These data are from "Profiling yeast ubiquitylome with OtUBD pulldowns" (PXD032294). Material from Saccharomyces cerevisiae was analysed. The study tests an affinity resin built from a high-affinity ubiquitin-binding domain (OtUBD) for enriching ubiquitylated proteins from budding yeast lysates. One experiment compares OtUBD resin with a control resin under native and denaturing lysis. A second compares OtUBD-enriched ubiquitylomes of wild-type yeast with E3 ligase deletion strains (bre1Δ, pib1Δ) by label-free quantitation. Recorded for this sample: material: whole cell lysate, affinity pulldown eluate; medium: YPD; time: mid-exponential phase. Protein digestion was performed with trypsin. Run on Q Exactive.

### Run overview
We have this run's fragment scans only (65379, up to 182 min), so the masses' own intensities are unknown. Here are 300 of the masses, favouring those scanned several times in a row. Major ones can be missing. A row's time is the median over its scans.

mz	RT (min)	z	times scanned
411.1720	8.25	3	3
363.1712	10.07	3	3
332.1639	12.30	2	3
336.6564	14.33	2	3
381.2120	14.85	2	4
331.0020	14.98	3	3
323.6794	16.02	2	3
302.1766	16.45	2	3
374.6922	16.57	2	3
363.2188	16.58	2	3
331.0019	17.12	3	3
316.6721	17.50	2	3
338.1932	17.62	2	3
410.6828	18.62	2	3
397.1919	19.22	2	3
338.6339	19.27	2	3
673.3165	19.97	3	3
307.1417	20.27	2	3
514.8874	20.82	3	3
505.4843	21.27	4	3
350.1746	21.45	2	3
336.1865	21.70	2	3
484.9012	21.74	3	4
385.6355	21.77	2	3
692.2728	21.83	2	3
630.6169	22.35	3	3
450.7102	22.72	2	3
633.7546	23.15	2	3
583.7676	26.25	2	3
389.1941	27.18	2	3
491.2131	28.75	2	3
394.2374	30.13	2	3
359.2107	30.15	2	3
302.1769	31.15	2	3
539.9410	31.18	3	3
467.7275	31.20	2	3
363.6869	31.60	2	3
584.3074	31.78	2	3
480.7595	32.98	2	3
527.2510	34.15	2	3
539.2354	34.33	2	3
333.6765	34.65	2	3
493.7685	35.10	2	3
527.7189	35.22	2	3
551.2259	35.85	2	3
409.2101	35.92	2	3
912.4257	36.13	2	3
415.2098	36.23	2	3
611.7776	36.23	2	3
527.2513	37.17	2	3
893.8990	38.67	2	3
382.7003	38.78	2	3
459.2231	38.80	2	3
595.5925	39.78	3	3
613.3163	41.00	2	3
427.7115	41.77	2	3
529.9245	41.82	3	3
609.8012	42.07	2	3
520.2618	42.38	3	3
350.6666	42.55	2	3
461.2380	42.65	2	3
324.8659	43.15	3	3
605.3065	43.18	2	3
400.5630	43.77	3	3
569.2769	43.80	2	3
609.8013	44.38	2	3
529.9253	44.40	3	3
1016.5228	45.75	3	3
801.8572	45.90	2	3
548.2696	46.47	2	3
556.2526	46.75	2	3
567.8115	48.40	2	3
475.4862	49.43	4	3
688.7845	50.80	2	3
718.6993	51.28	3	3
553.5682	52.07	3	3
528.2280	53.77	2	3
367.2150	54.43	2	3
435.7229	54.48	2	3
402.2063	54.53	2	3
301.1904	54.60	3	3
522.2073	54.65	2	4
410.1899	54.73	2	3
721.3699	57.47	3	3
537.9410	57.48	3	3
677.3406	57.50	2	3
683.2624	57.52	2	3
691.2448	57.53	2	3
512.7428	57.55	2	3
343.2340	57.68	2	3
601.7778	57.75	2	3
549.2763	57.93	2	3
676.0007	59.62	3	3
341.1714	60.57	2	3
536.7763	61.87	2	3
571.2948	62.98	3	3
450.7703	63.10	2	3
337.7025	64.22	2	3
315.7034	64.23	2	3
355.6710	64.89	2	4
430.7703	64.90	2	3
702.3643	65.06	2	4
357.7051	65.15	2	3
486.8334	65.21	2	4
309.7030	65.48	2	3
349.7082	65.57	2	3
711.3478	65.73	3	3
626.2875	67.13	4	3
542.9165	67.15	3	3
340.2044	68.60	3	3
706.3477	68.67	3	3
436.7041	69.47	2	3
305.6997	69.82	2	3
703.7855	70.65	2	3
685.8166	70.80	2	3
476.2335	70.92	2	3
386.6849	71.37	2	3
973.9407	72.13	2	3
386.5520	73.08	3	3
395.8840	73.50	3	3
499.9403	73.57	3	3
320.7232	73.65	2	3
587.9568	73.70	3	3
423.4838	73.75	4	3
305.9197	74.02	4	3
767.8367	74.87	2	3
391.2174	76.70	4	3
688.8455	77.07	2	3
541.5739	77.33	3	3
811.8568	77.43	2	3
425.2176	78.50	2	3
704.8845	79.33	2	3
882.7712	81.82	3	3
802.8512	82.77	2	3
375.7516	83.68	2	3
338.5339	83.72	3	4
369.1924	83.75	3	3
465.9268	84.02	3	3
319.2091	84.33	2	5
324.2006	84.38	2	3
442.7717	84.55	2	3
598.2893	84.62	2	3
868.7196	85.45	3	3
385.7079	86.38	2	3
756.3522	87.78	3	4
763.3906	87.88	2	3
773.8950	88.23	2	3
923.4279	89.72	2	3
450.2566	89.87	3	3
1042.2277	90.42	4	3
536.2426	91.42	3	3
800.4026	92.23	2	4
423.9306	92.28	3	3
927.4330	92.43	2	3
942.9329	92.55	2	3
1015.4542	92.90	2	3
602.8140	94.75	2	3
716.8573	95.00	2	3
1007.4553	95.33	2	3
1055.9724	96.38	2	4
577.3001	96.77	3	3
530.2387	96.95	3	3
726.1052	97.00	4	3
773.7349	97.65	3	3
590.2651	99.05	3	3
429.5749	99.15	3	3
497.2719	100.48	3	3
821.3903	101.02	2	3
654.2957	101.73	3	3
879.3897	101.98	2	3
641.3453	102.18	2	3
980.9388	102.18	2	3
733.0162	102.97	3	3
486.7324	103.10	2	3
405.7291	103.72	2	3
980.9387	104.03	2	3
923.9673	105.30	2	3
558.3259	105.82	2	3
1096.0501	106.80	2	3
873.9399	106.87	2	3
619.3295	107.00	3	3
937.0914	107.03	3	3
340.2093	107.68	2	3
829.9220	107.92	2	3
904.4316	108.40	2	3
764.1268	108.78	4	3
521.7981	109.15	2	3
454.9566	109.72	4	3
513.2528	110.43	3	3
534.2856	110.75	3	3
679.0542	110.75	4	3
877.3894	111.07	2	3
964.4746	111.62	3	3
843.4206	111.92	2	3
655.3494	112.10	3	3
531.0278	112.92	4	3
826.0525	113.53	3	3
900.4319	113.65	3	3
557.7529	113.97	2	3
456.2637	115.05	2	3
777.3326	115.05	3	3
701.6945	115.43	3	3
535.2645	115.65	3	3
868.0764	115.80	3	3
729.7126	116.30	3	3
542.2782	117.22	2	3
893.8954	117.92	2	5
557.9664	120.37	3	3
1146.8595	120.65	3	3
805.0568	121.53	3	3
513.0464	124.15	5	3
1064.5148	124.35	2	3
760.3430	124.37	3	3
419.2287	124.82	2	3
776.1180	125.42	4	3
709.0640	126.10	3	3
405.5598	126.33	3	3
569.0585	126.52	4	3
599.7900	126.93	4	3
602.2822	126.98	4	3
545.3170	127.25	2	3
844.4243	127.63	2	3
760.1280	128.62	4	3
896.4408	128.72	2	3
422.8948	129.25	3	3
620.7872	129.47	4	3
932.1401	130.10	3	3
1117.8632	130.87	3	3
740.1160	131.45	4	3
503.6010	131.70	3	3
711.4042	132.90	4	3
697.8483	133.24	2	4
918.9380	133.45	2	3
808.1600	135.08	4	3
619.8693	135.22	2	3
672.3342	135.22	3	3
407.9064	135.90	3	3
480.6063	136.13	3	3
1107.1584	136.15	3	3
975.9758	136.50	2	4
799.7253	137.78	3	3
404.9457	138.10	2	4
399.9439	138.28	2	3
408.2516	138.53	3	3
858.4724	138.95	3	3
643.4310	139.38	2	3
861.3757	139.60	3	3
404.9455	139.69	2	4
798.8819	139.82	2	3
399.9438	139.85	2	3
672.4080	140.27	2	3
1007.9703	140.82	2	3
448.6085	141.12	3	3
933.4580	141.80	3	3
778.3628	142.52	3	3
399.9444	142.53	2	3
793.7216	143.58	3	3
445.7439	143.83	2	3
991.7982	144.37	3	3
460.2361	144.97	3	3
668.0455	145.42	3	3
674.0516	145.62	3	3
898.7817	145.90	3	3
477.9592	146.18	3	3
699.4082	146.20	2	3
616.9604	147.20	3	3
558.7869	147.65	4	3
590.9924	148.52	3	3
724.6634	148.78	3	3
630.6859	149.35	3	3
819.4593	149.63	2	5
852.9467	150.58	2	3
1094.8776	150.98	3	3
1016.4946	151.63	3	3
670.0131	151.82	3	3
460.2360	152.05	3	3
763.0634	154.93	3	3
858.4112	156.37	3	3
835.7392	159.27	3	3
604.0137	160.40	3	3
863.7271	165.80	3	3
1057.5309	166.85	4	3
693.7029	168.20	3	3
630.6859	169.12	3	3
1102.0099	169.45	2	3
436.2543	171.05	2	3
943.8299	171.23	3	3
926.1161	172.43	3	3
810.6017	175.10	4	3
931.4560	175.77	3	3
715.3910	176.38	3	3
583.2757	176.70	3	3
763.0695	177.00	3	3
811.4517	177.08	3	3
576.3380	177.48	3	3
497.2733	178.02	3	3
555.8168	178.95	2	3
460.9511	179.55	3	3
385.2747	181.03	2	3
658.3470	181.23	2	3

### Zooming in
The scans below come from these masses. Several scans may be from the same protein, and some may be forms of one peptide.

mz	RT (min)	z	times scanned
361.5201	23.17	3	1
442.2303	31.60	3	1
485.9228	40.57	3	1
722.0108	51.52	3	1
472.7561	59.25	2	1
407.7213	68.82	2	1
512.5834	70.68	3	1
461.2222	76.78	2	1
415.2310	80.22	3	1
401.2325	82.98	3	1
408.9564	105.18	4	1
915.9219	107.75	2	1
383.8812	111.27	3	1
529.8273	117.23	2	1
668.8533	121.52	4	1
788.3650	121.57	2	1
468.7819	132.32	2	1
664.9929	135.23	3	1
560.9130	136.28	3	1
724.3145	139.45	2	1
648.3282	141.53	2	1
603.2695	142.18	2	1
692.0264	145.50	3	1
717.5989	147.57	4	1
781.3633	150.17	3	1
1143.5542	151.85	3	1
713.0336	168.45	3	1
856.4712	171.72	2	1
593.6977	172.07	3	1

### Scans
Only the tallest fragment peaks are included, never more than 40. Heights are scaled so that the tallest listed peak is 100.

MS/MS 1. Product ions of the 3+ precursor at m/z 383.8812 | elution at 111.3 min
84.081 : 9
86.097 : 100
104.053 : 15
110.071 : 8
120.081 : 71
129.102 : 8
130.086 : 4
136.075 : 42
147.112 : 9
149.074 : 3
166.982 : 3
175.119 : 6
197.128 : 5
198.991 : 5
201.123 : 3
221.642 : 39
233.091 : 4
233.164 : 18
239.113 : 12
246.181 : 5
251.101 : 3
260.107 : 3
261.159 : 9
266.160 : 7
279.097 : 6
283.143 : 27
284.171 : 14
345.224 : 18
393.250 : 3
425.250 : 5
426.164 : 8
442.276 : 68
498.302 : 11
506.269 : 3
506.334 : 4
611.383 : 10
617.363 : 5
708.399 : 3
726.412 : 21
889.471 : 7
What each peak is: 84.081 K-NH3 immonium; 86.097 L/I immonium; 110.071 H immonium; 120.081 F immonium; 129.102 y1-H2O; 130.086 y1-NH3; 136.075 Y immonium; 147.112 y1; 233.164 a2; 239.113 int(TH); 251.101 int(YD-CO); 261.159 b2; 266.160 y2-H2O; 279.097 int(YD); 284.171 y2; 426.164 int(FYD); 498.302 y4; 611.383 y5; 708.399 y6-H2O; 726.412 y6; 889.471 y7
Shortlist:
  IFYDLLTHK (secure, 99%)

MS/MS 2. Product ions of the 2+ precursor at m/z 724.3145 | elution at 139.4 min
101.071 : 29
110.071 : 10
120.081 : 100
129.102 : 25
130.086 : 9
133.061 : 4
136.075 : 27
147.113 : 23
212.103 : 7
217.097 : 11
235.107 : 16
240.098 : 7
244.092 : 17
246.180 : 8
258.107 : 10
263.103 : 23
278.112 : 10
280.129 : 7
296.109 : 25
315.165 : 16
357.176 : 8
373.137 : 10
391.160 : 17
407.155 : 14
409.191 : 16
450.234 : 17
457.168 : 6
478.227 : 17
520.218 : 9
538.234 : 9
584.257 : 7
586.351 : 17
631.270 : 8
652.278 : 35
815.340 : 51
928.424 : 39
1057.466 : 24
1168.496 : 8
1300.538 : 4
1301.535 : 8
What each peak is: 101.071 Q immonium; 120.081 F immonium; 129.102 y1-H2O; 130.086 y1-NH3; 136.075 Y immonium; 147.113 y1; 235.107 a2; 240.098 int(QE-H2O); 244.092 int(DQ); 258.107 int(QE); 263.103 b2; 278.112 int(YN); 296.109 y2; 357.176 int(NEL); 373.137 int(DQE); 391.160 b3; 407.155 int(YNE); 409.191 y3; 538.234 y4; 584.257 y9-H2O^2; 652.278 y5; 815.340 y6; 928.424 y7; 1057.466 y8; 1168.496 y9-NH3
Shortlist:
  FDQELYNELC[+45.9877]K (secure, 99%)

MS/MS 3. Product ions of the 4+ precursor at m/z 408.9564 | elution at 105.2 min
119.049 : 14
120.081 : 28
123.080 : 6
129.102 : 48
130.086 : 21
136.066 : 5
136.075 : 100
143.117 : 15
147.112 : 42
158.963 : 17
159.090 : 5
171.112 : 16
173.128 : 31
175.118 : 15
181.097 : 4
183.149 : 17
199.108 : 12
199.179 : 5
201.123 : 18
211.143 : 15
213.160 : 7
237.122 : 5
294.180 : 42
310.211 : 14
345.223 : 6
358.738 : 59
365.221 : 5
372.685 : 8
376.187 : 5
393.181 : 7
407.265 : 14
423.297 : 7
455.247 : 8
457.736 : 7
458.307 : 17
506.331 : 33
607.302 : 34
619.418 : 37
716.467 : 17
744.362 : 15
What each peak is: 136.075 Y immonium; 175.118 y1; 345.223 y3; 365.221 a3; 372.685 y6^2; 376.187 b3-NH3; 457.736 y8^2; 458.307 y4; 607.302 y5; 744.362 y6
Shortlist:
  YKTYYGIHC[+45.9877]LAVR (secure, 99%)
Likely also present: TPLVIFK (2+), giving 147.112 y1; 199.108 b2; 294.180 y2; 407.265 y3; 506.331 y4; 619.418 y5; 716.467 y6

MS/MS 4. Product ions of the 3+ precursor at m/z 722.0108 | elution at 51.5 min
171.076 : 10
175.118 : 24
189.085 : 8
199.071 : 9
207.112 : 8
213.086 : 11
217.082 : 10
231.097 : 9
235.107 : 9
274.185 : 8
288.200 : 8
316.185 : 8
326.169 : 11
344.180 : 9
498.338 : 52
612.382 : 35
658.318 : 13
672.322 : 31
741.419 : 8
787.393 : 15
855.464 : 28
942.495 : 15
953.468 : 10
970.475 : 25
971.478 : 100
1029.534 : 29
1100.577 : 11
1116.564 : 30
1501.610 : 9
What each peak is: 175.118 y1; 189.085 a2; 199.071 b2-H2O; 217.082 b2; 288.200 y2; 498.338 y4; 612.382 y5; 741.419 y6; 855.464 y7; 942.495 y8; 1029.534 y9; 1116.564 y10
Shortlist:
  ESESGNKNTTSSSNENPILR (secure, 99%)

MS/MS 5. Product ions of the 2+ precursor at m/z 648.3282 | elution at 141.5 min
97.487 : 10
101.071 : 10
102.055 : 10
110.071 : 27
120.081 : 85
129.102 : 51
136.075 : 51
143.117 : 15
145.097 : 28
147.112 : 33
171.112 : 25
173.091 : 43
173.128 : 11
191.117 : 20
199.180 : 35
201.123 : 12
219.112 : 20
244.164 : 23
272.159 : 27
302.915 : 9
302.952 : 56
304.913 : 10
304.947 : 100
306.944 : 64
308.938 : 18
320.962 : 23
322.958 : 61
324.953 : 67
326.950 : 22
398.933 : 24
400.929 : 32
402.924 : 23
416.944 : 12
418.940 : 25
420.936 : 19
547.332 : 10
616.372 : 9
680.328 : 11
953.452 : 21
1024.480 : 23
What each peak is: 120.081 F immonium; 129.102 y1-H2O; 145.097 a2; 147.112 y1; 173.091 b2; 244.164 y2; 272.159 b3; 953.452 y9
Shortlist:
  TAVAC[+45.9877]SLFGGVPK (probable, 90%)

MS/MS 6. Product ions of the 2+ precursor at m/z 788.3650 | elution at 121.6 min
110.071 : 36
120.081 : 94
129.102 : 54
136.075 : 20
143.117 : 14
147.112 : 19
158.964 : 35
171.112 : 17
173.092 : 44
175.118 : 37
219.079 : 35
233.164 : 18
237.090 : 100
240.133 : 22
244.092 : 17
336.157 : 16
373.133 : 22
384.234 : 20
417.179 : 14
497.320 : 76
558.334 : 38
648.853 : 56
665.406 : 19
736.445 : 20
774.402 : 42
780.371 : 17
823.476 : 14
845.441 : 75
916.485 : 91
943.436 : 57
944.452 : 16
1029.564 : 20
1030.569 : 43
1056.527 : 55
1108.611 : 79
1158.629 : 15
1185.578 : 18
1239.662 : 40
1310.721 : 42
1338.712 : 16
Against scan 2, this peptide measures about 128.10 Da heavier. Recurring here: scan 2's y1. Shifted by that mass: that scan's y5 to 780.371 (y6 here), y6 to 943.436 (y7 here), y7 to 1056.527 (y8 here), y8 to 1185.578 (y9 here).
What each peak is: 120.081 F immonium; 129.102 y1-H2O; 136.075 Y immonium; 147.112 y1; 780.371 y6; 943.436 y7; 1056.527 y8; 1185.578 y9
Shortlist:
  FDQELYNELC[+45.9877]KK (probable, 90%)

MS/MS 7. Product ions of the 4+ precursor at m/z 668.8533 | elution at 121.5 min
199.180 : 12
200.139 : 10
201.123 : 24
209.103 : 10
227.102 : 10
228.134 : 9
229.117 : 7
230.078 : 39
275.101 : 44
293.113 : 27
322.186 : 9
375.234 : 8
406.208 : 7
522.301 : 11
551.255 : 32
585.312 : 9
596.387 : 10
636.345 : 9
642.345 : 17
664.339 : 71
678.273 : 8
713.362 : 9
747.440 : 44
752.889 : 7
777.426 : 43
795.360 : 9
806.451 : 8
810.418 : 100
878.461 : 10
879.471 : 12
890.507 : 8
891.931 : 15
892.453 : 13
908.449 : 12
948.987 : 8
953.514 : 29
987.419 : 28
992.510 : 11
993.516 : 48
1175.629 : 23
What each peak is: 209.103 b2; 227.102 int(PE); 230.078 int(GN[+0.9840]G); 322.186 b3; 551.255 b6; 636.345 a7; 664.339 b7; 747.440 y6; 777.426 b8; 810.418 y14^2; 890.507 b9; 1175.629 y10
Shortlist:
  HALGN[+0.9840]GIILYDSNKGEELPEFVKK (probable, 85%)

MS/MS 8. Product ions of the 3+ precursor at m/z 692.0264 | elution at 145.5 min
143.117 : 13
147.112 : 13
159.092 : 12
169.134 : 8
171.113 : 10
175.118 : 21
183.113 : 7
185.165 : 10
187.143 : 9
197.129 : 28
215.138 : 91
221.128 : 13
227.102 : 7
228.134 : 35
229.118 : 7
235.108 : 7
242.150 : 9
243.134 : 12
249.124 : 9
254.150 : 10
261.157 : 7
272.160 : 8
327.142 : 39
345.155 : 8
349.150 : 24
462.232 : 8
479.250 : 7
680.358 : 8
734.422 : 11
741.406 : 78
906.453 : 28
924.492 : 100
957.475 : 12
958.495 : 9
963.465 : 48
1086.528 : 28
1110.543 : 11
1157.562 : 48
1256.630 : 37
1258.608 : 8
What each peak is: -
Shortlist: no confident match

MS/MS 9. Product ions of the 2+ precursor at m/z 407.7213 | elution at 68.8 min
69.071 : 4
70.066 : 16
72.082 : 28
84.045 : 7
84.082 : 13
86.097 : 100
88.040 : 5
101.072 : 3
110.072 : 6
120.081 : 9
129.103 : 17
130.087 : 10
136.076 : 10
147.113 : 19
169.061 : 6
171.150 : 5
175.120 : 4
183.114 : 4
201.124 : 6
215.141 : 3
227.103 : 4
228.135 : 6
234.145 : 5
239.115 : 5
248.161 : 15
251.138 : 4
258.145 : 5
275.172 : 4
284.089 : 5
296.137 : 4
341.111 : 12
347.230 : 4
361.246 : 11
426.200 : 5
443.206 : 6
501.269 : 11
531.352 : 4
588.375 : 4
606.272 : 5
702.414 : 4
What each peak is: 84.045 a1; 84.082 K-NH3 immonium; 86.097 L/I immonium; 88.040 D immonium; 101.072 Q immonium; 129.103 y1-H2O; 130.087 y1-NH3; 147.113 y1; 169.061 b2; 215.141 int(LT); 248.161 y2; 284.089 b3; 341.111 b4; 361.246 y3; 531.352 y5
Shortlist:
  [-17.0265]-QGDGLLTK (probable, 90%)

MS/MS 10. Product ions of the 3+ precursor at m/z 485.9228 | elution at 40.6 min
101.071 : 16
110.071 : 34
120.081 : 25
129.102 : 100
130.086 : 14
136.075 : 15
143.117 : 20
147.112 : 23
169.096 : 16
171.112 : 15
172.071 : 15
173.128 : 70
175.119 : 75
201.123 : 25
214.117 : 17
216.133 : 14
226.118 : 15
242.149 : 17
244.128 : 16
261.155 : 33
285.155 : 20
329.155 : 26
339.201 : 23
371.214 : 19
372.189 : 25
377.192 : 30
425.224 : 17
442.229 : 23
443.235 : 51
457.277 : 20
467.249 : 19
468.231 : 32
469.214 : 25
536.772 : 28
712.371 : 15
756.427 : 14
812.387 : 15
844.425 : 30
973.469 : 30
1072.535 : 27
What each peak is: 129.102 y1-H2O; 130.086 y1-NH3; 147.112 y1; 214.117 b2; 244.128 y2-NH3; 261.155 y2; 285.155 int(NGI); 372.189 y6^2; 536.772 y9^2; 844.425 y7; 973.469 y8; 1072.535 y9
Shortlist:
  VNGIVETNRPDNK (secure, 99%)

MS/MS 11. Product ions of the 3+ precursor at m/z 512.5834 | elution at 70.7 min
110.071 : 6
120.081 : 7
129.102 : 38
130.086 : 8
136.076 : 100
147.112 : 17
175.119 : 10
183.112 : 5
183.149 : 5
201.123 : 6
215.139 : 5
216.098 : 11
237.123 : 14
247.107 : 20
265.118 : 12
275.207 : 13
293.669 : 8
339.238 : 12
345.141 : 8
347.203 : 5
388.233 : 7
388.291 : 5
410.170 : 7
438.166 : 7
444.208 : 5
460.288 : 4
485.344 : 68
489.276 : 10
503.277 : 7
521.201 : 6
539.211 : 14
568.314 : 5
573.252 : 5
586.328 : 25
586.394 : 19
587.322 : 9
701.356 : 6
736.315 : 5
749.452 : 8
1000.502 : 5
What each peak is: 136.076 Y immonium; 175.119 y1; 216.098 b2; 293.669 y5^2; 345.141 b3; 388.233 y3; 444.208 b4; 489.276 y4; 568.314 y5-H2O; 573.252 b5; 586.328 y5; 701.356 y6; 736.315 b6
Shortlist:
  SQEVEYVDPTVNR (secure, 99%)

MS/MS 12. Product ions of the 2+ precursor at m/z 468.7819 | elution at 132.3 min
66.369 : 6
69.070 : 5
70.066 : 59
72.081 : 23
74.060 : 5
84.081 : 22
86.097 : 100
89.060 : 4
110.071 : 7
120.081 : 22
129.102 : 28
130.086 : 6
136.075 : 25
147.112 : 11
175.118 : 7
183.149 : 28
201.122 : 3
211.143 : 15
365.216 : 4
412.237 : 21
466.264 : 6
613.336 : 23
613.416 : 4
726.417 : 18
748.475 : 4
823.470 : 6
What each peak is: 70.066 P immonium; 74.060 T immonium; 84.081 K-NH3 immonium; 86.097 L/I immonium; 120.081 F immonium; 129.102 y1-H2O; 130.086 y1-NH3; 147.112 y1; 183.149 a2; 201.122 y2-NH3; 211.143 b2; 365.216 y3; 412.237 y7^2; 466.264 y4; 613.336 y5; 726.417 y6; 823.470 y7
Shortlist:
  IPLFTFAK (secure, 99%)

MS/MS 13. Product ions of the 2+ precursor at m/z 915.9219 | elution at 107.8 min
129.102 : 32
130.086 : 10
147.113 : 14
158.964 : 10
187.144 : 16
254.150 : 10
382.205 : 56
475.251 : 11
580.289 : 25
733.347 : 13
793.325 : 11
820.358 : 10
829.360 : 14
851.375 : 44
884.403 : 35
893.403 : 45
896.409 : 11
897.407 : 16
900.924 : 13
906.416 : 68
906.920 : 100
What each peak is: -
Shortlist: unidentified

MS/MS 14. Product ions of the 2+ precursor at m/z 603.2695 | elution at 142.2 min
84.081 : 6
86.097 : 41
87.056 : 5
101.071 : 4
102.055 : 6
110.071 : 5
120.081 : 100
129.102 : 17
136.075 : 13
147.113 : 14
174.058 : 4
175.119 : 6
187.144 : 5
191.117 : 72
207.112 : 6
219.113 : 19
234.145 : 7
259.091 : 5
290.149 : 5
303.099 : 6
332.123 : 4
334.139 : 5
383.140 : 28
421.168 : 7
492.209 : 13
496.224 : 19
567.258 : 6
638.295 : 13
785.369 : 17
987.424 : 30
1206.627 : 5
What each peak is: 84.081 K-NH3 immonium; 86.097 L/I immonium; 120.081 F immonium; 129.102 y1-H2O; 147.113 y1; 191.117 a2; 219.113 b2; 234.145 y2; 290.149 int(FAA); 334.139 int(DFA); 383.140 y3; 421.168 b4; 496.224 y4; 567.258 y5; 638.295 y6; 785.369 y7; 987.424 y9
Shortlist:
  AFSDFAAIC[+45.9877]SK (secure, 99%)

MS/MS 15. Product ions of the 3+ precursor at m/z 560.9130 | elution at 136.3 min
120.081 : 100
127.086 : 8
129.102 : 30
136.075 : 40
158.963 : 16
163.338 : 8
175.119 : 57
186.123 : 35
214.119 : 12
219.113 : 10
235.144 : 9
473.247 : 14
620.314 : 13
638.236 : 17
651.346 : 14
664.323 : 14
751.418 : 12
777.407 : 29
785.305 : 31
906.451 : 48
What each peak is: 120.081 F immonium; 175.119 y1; 473.247 b4; 620.314 b5; 638.236 y5; 785.305 y6
Shortlist:
  RTNTFFEFC[+45.9877]NAER (probable, 90%)

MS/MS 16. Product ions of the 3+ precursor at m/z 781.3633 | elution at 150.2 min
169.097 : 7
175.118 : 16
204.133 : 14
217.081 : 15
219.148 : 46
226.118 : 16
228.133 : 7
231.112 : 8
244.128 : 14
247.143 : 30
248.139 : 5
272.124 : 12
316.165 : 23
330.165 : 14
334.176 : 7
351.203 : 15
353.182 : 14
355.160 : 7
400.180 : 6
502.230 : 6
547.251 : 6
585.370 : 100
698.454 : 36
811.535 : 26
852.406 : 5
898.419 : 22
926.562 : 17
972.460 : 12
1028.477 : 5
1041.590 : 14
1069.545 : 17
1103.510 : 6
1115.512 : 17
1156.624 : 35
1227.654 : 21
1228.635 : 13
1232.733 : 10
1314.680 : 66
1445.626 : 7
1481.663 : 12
What each peak is: 204.133 y2; 244.128 a3; 272.124 b3; 334.176 y3-NH3; 351.203 y3; 400.180 b4; 547.251 b5; 852.406 y8; 898.419 y16^2; 1103.510 y10
Shortlist:
  N[+0.9840]GVQFPAFTFENHAETEAFGK (probable, 85%)

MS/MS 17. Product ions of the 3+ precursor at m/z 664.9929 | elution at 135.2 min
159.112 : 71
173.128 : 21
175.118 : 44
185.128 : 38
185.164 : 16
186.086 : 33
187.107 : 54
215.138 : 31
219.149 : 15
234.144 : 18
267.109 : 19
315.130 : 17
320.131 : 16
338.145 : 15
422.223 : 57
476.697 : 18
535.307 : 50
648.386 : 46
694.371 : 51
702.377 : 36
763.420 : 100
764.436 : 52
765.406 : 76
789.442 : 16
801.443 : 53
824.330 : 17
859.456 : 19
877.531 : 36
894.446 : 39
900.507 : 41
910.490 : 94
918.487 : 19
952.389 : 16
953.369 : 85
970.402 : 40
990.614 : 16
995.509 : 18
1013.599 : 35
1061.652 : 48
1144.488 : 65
What each peak is: 234.144 y2; 422.223 y4; 476.697 b8-H2O^2; 535.307 y5; 648.386 y6; 763.420 y7; 824.330 b7-NH3; 910.490 y8; 952.389 b8-H2O; 953.369 b8-NH3; 970.402 b8
Shortlist:
  QQFHNEGEIFDILSTSK (probable, 90%)

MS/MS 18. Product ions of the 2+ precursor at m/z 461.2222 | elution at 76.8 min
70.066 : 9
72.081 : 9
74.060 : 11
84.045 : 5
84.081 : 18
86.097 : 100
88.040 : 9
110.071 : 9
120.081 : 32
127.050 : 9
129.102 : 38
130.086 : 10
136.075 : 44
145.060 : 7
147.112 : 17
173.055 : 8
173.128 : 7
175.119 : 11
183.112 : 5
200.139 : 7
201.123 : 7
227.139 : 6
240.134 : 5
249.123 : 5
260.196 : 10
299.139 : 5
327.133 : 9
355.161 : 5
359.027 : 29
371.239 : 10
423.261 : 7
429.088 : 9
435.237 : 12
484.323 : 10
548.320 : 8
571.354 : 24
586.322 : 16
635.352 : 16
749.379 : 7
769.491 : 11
What each peak is: 84.081 K-NH3 immonium; 86.097 L/I immonium; 88.040 a1; 129.102 y1-H2O; 130.086 y1-NH3; 136.075 Y immonium; 145.060 a2; 147.112 y1; 173.055 b2; 260.196 y2; 299.139 int(YY-CO); 327.133 int(YY); 423.261 y3; 586.322 y4; 749.379 y5
Shortlist:
  DGYYYLK (secure, 99%)

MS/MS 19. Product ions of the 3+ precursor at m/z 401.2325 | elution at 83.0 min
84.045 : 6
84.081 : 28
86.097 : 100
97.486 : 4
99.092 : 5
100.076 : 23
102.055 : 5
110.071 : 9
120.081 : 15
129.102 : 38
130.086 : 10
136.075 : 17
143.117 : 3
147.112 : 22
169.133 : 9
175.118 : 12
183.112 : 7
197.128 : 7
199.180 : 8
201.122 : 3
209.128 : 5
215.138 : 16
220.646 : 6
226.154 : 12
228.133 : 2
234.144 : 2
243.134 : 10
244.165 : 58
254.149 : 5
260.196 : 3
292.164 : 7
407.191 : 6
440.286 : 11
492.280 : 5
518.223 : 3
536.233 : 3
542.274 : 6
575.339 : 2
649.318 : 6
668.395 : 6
What each peak is: 84.045 E-H2O immonium; 84.081 K-NH3 immonium; 86.097 L/I immonium; 102.055 E immonium; 129.102 y1-H2O; 130.086 y1-NH3; 136.075 Y immonium; 147.112 y1; 169.133 int(PV-CO); 197.128 int(PV); 215.138 a2; 220.646 y4^2; 226.154 y2-H2O; 243.134 b2; 244.165 y2; 292.164 int(YK); 407.191 int(YKD); 440.286 y4; 536.233 int(EYKD); 649.318 b5; 668.395 y6
Shortlist:
  LEYKDIPVPK (secure, 99%)

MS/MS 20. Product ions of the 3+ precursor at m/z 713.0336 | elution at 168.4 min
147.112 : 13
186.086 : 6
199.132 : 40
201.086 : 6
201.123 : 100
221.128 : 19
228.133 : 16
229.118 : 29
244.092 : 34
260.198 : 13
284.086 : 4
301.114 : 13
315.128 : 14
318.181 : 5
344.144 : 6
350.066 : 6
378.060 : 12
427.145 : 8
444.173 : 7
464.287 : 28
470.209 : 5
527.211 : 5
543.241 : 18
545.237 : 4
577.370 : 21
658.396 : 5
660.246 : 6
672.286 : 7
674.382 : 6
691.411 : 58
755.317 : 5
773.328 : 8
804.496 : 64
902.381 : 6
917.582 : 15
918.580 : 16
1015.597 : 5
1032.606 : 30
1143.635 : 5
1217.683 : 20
What each peak is: 147.112 y1; 186.086 int(GQ); 201.086 int(AE); 201.123 a2; 228.133 int(LN); 229.118 b2; 244.092 int(DQ); 260.198 y2; 301.114 int(GQD); 315.128 int(DQA); 318.181 int(LGF); 344.144 b3; 444.173 int(DQAE); 464.287 y4; 543.241 b5; 577.370 y5; 672.286 b6; 674.382 y6-NH3; 691.411 y6; 755.317 b7-H2O; 773.328 b7; 804.496 y7; 902.381 b8-H2O; 917.582 y8; 918.580 y8 13C; 1032.606 y9; 1143.635 y10-NH3; 1217.683 y11
Shortlist:
  DIDQAETFGQDLLNLGFLK (secure, 99%)

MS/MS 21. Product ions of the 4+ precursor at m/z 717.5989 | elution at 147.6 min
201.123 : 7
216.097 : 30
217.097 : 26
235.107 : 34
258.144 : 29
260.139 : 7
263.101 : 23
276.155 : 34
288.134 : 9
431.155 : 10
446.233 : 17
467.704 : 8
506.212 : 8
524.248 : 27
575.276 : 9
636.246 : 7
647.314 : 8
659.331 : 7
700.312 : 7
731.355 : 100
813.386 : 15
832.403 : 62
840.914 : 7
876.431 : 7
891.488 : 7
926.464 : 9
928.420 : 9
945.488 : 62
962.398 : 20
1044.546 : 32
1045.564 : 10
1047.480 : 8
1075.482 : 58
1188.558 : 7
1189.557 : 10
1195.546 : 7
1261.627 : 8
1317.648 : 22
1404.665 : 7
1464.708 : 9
What each peak is: 201.123 int(IS); 216.097 int(SQ); 235.107 a2; 258.144 y2-H2O; 263.101 b2; 276.155 y2; 506.212 y4; 659.331 y12^2; 731.355 y6; 832.403 y7; 945.488 y8; 962.398 b8; 1044.546 y9; 1047.480 a9; 1075.482 b9; 1188.558 b10; 1189.557 b10 13C; 1317.648 y12; 1464.708 y13
Shortlist:
  FDDGVQHYLISQFGSEVLTPKDDEK (secure, 99%)

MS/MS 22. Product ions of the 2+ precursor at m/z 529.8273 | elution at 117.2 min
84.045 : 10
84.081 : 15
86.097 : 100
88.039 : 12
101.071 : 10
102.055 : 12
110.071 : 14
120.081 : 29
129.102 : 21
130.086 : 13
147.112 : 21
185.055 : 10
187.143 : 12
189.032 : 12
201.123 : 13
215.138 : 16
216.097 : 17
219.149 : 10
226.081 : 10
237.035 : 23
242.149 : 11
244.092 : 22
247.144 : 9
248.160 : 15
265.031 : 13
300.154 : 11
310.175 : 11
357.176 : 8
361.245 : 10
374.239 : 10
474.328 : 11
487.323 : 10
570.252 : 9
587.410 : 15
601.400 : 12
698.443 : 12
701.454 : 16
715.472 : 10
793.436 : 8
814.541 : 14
What each peak is: 84.045 E-H2O immonium; 84.081 K-NH3 immonium; 86.097 L/I immonium; 101.071 Q immonium; 102.055 a1; 129.102 y1-H2O; 130.086 y1-NH3; 147.112 y1; 248.160 y2; 361.245 y3; 474.328 y4; 587.410 y5; 698.443 y6-NH3; 715.472 y6
Shortlist:
  ETLQLLLTK (secure, 99%)

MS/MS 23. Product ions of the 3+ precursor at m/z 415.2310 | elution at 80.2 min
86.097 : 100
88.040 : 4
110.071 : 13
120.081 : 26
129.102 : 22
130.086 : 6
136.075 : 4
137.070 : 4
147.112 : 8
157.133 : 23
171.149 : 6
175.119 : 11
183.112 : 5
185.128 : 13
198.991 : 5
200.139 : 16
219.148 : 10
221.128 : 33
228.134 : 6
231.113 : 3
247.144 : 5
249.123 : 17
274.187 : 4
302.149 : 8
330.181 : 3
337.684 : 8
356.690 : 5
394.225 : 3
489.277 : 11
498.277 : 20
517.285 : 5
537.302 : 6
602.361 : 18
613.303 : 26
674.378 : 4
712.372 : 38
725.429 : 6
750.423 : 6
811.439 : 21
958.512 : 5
What each peak is: 86.097 L/I immonium; 88.040 D immonium; 110.071 H immonium; 120.081 F immonium; 157.133 a2; 175.119 y1; 185.128 b2; 219.148 int(FV-CO); 221.128 int(TF-CO); 231.113 int(TF-H2O); 247.144 int(FV); 249.123 int(TF); 274.187 y2; 356.690 y6^2; 498.277 y4; 613.303 y5; 712.372 y6; 811.439 y7; 958.512 y8
Shortlist:
  LATFVVDSHVR (secure, 99%)

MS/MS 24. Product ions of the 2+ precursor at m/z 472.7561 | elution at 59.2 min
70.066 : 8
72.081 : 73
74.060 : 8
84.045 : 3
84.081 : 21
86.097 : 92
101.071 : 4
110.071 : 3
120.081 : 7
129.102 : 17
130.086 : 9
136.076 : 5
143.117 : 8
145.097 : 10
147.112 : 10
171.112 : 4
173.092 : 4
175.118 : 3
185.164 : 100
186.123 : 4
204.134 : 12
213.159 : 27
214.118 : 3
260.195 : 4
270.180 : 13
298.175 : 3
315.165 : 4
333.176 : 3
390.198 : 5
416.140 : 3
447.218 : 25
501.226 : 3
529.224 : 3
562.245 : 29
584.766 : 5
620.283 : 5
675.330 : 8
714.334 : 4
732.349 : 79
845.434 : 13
What each peak is: 72.081 V immonium; 84.045 E-H2O immonium; 84.081 K-NH3 immonium; 86.097 L/I immonium; 129.102 y1-H2O; 130.086 y1-NH3; 143.117 int(LG-CO); 147.112 y1; 171.112 int(LG); 185.164 a2; 186.123 y2-H2O; 204.134 y2; 213.159 b2; 270.180 b3; 315.165 y3-H2O; 333.176 y3; 390.198 y4; 447.218 y5; 562.245 y6; 675.330 y7; 714.334 y8-H2O; 732.349 y8; 845.434 y9
Shortlist:
  VLGIDGGEGK (secure, 99%)

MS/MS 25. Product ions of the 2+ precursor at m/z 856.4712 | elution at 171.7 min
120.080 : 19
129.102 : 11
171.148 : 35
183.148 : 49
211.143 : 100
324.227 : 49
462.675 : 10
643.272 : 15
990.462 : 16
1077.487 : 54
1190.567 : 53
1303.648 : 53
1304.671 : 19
What each peak is: 120.080 F immonium; 129.102 y1-H2O; 171.148 a2; 183.148 int(PL-CO); 211.143 int(PL); 324.227 int(PLI); 643.272 y5; 990.462 y8; 1077.487 y9; 1190.567 y10; 1303.648 y11
Shortlist:
  VVPLIISSIFSYMDK (probable, 90%)

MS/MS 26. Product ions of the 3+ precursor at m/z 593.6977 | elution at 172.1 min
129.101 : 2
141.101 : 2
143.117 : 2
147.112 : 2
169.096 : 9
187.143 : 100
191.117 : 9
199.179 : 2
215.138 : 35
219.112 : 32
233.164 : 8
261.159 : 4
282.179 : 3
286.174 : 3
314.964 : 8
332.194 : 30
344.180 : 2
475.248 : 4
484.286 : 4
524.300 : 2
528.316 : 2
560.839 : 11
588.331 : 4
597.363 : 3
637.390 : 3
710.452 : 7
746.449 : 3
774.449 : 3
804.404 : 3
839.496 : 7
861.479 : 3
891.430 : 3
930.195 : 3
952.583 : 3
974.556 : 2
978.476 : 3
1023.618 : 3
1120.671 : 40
What each peak is: 129.101 y1-H2O; 141.101 int(PA-CO); 147.112 y1; 169.096 int(PA); 187.143 a2; 191.117 int(AF-CO); 215.138 b2; 219.112 int(AF); 233.164 int(FL-CO); 261.159 int(FL); 282.179 int(IPA); 286.174 b3; 332.194 int(LAF); 484.286 y4; 528.316 b5-H2O; 560.839 y10^2; 597.363 y5; 637.390 int(PAIELL); 710.452 y6; 839.496 y7; 952.583 y8; 1023.618 y9; 1120.671 y10
Shortlist:
  TLAFLIPAIELLHSLK (secure, 99%)

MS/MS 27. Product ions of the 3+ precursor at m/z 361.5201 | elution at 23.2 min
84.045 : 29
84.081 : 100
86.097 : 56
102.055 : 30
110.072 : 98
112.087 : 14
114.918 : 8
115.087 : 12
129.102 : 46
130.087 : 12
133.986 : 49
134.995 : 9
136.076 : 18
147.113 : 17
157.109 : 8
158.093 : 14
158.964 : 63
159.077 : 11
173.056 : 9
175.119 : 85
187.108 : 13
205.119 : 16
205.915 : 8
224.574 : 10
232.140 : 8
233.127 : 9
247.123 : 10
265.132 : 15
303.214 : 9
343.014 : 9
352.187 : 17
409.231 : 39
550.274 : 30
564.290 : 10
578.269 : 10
What each peak is: -
Shortlist: unassigned

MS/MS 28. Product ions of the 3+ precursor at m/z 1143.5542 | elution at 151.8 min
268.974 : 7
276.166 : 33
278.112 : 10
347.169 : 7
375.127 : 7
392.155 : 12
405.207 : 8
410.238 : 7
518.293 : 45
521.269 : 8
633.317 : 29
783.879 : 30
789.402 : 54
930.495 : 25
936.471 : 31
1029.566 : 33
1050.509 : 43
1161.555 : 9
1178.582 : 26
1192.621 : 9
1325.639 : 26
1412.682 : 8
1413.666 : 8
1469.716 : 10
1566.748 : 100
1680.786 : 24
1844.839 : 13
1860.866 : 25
What each peak is: 276.166 y2; 278.112 int(YN); 392.155 int(YNN); 405.207 y3; 410.238 int(PQAI); 518.293 y4; 521.269 b5; 633.317 y5; 783.879 y14^2; 789.402 y7; 930.495 b9; 936.471 y8; 1029.566 b10; 1050.509 y9; 1161.555 y10-NH3; 1178.582 y10; 1192.621 b11; 1325.639 y11; 1412.682 y12; 1469.716 y13; 1566.748 y14; 1680.786 y15; 1860.866 b16
Shortlist:
  TGSFKPQAIVYNNYYNPGSFQNFGVDLETR at M+2 (probable, 95%)

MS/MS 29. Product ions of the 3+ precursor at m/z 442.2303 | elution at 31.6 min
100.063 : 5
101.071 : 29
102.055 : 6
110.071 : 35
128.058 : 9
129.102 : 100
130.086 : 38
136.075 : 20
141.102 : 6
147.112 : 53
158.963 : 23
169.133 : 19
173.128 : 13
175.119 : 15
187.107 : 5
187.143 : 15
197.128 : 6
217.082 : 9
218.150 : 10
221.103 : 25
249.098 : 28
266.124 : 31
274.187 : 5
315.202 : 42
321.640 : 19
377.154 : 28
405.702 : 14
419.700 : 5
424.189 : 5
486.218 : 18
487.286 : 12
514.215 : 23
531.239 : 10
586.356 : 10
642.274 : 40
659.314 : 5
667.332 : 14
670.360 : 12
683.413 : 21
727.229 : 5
What each peak is: 101.071 Q immonium; 110.071 H immonium; 129.102 y1-H2O; 130.086 y1-NH3; 147.112 y1; 169.133 int(PV-CO); 197.128 int(PV); 218.150 y2; 221.103 a2; 249.098 b2; 266.124 int(HQ); 315.202 y3; 321.640 b5^2; 377.154 b3; 419.700 b7^2; 486.218 a4; 487.286 y5; 514.215 b4; 531.239 int(HQHQ); 586.356 y6; 642.274 b5; 683.413 y7
Shortlist:
  [-17.0265]-QHQHQPVATPAK (secure, 99%)

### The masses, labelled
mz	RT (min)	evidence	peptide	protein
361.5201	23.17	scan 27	unlabelled	-
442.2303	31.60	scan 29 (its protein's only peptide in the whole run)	[-17.0265]-QHQHQPVATPAK	YCR087C-A (rests on one peptide)
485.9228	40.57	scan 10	VNGIVETNRPDNK	RPN7
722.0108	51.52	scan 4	ESESGNKNTTSSSNENPILR	SEC5
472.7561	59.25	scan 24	VLGIDGGEGK	ADH1
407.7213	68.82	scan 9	[-17.0265]-QGDGLLTK	RPN7
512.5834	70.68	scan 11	SQEVEYVDPTVNR	RPN7
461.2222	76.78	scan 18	DGYYYLK	VHT1
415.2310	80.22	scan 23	LATFVVDSHVR	MCM2
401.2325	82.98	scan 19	LEYKDIPVPK	ADH1
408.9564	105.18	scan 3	YKTYYGIHC[+45.9877]LAVR	RPN7
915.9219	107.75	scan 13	unlabelled	-
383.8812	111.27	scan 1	IFYDLLTHK	RGD2
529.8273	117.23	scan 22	ETLQLLLTK	RGD2
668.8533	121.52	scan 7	HALGN[+0.9840]GIILYDSNKGEELPEFVKK	VHT1
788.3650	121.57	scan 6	FDQELYNELC[+45.9877]KK	RPN7
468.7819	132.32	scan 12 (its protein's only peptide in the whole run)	IPLFTFAK	SIR4 (rests on one peptide)
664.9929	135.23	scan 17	QQFHNEGEIFDILSTSK	RGD2
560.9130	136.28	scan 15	RTNTFFEFC[+45.9877]NAER	HAS1
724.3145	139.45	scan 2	FDQELYNELC[+45.9877]K	RPN7
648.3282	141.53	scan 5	TAVAC[+45.9877]SLFGGVPK	MCM2
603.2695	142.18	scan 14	AFSDFAAIC[+45.9877]SK	CHS7
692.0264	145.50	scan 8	unlabelled	-
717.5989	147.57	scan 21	FDDGVQHYLISQFGSEVLTPKDDEK	VAN1
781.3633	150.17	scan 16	N[+0.9840]GVQFPAFTFENHAETEAFGK	VAN1
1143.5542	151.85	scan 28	TGSFKPQAIVYNNYYNPGSFQNFGVDLETR at M+2	RGD2
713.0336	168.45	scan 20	DIDQAETFGQDLLNLGFLK	RGD2
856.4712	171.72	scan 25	VVPLIISSIFSYMDK	RGD2
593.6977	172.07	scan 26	TLAFLIPAIELLHSLK	HAS1

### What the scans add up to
- Scans 1, 17, 20, 22, 25 and 28: 6 peptides of Rho-GTPase-activating protein RGD2 (RGD2, P43556). These scans cover residues 208-216, 252-270, 451-480, 487-501, 535-551 and 692-700 of its 714 residues.
- Scans 2, 3, 6, 9, 10 and 11: 6 peptides of 26S proteasome regulatory subunit RPN7 (RPN7, Q06103). These scans cover residues 8-20, 94-105, 210-222, 384-396 and 406-413 of its 429 residues.
- Scans 5 and 23: 2 peptides of DNA replication licensing factor MCM2 (MCM2, P29469). These scans cover residues 513-525 and 695-705 of its 868 residues.
- Scans 7 and 18: 2 peptides of Vitamin H transporter (VHT1, P53241). These scans cover residues 555-578 and 584-590 of its 593 residues.
- Scans 15 and 26: 2 peptides of ATP-dependent RNA helicase HAS1 (HAS1, Q03532). These scans cover residues 93-108 and 328-340 of its 505 residues.
- Scans 16 and 21: 2 peptides of Mannan polymerase I complex VAN1 subunit (VAN1, P23642). These scans cover residues 135-159 and 472-492 of its 535 residues.
- Scans 19 and 24: 2 peptides of Alcohol dehydrogenase 1 (ADH1, P00330). These scans cover residues 19-28 and 198-207 of its 348 residues.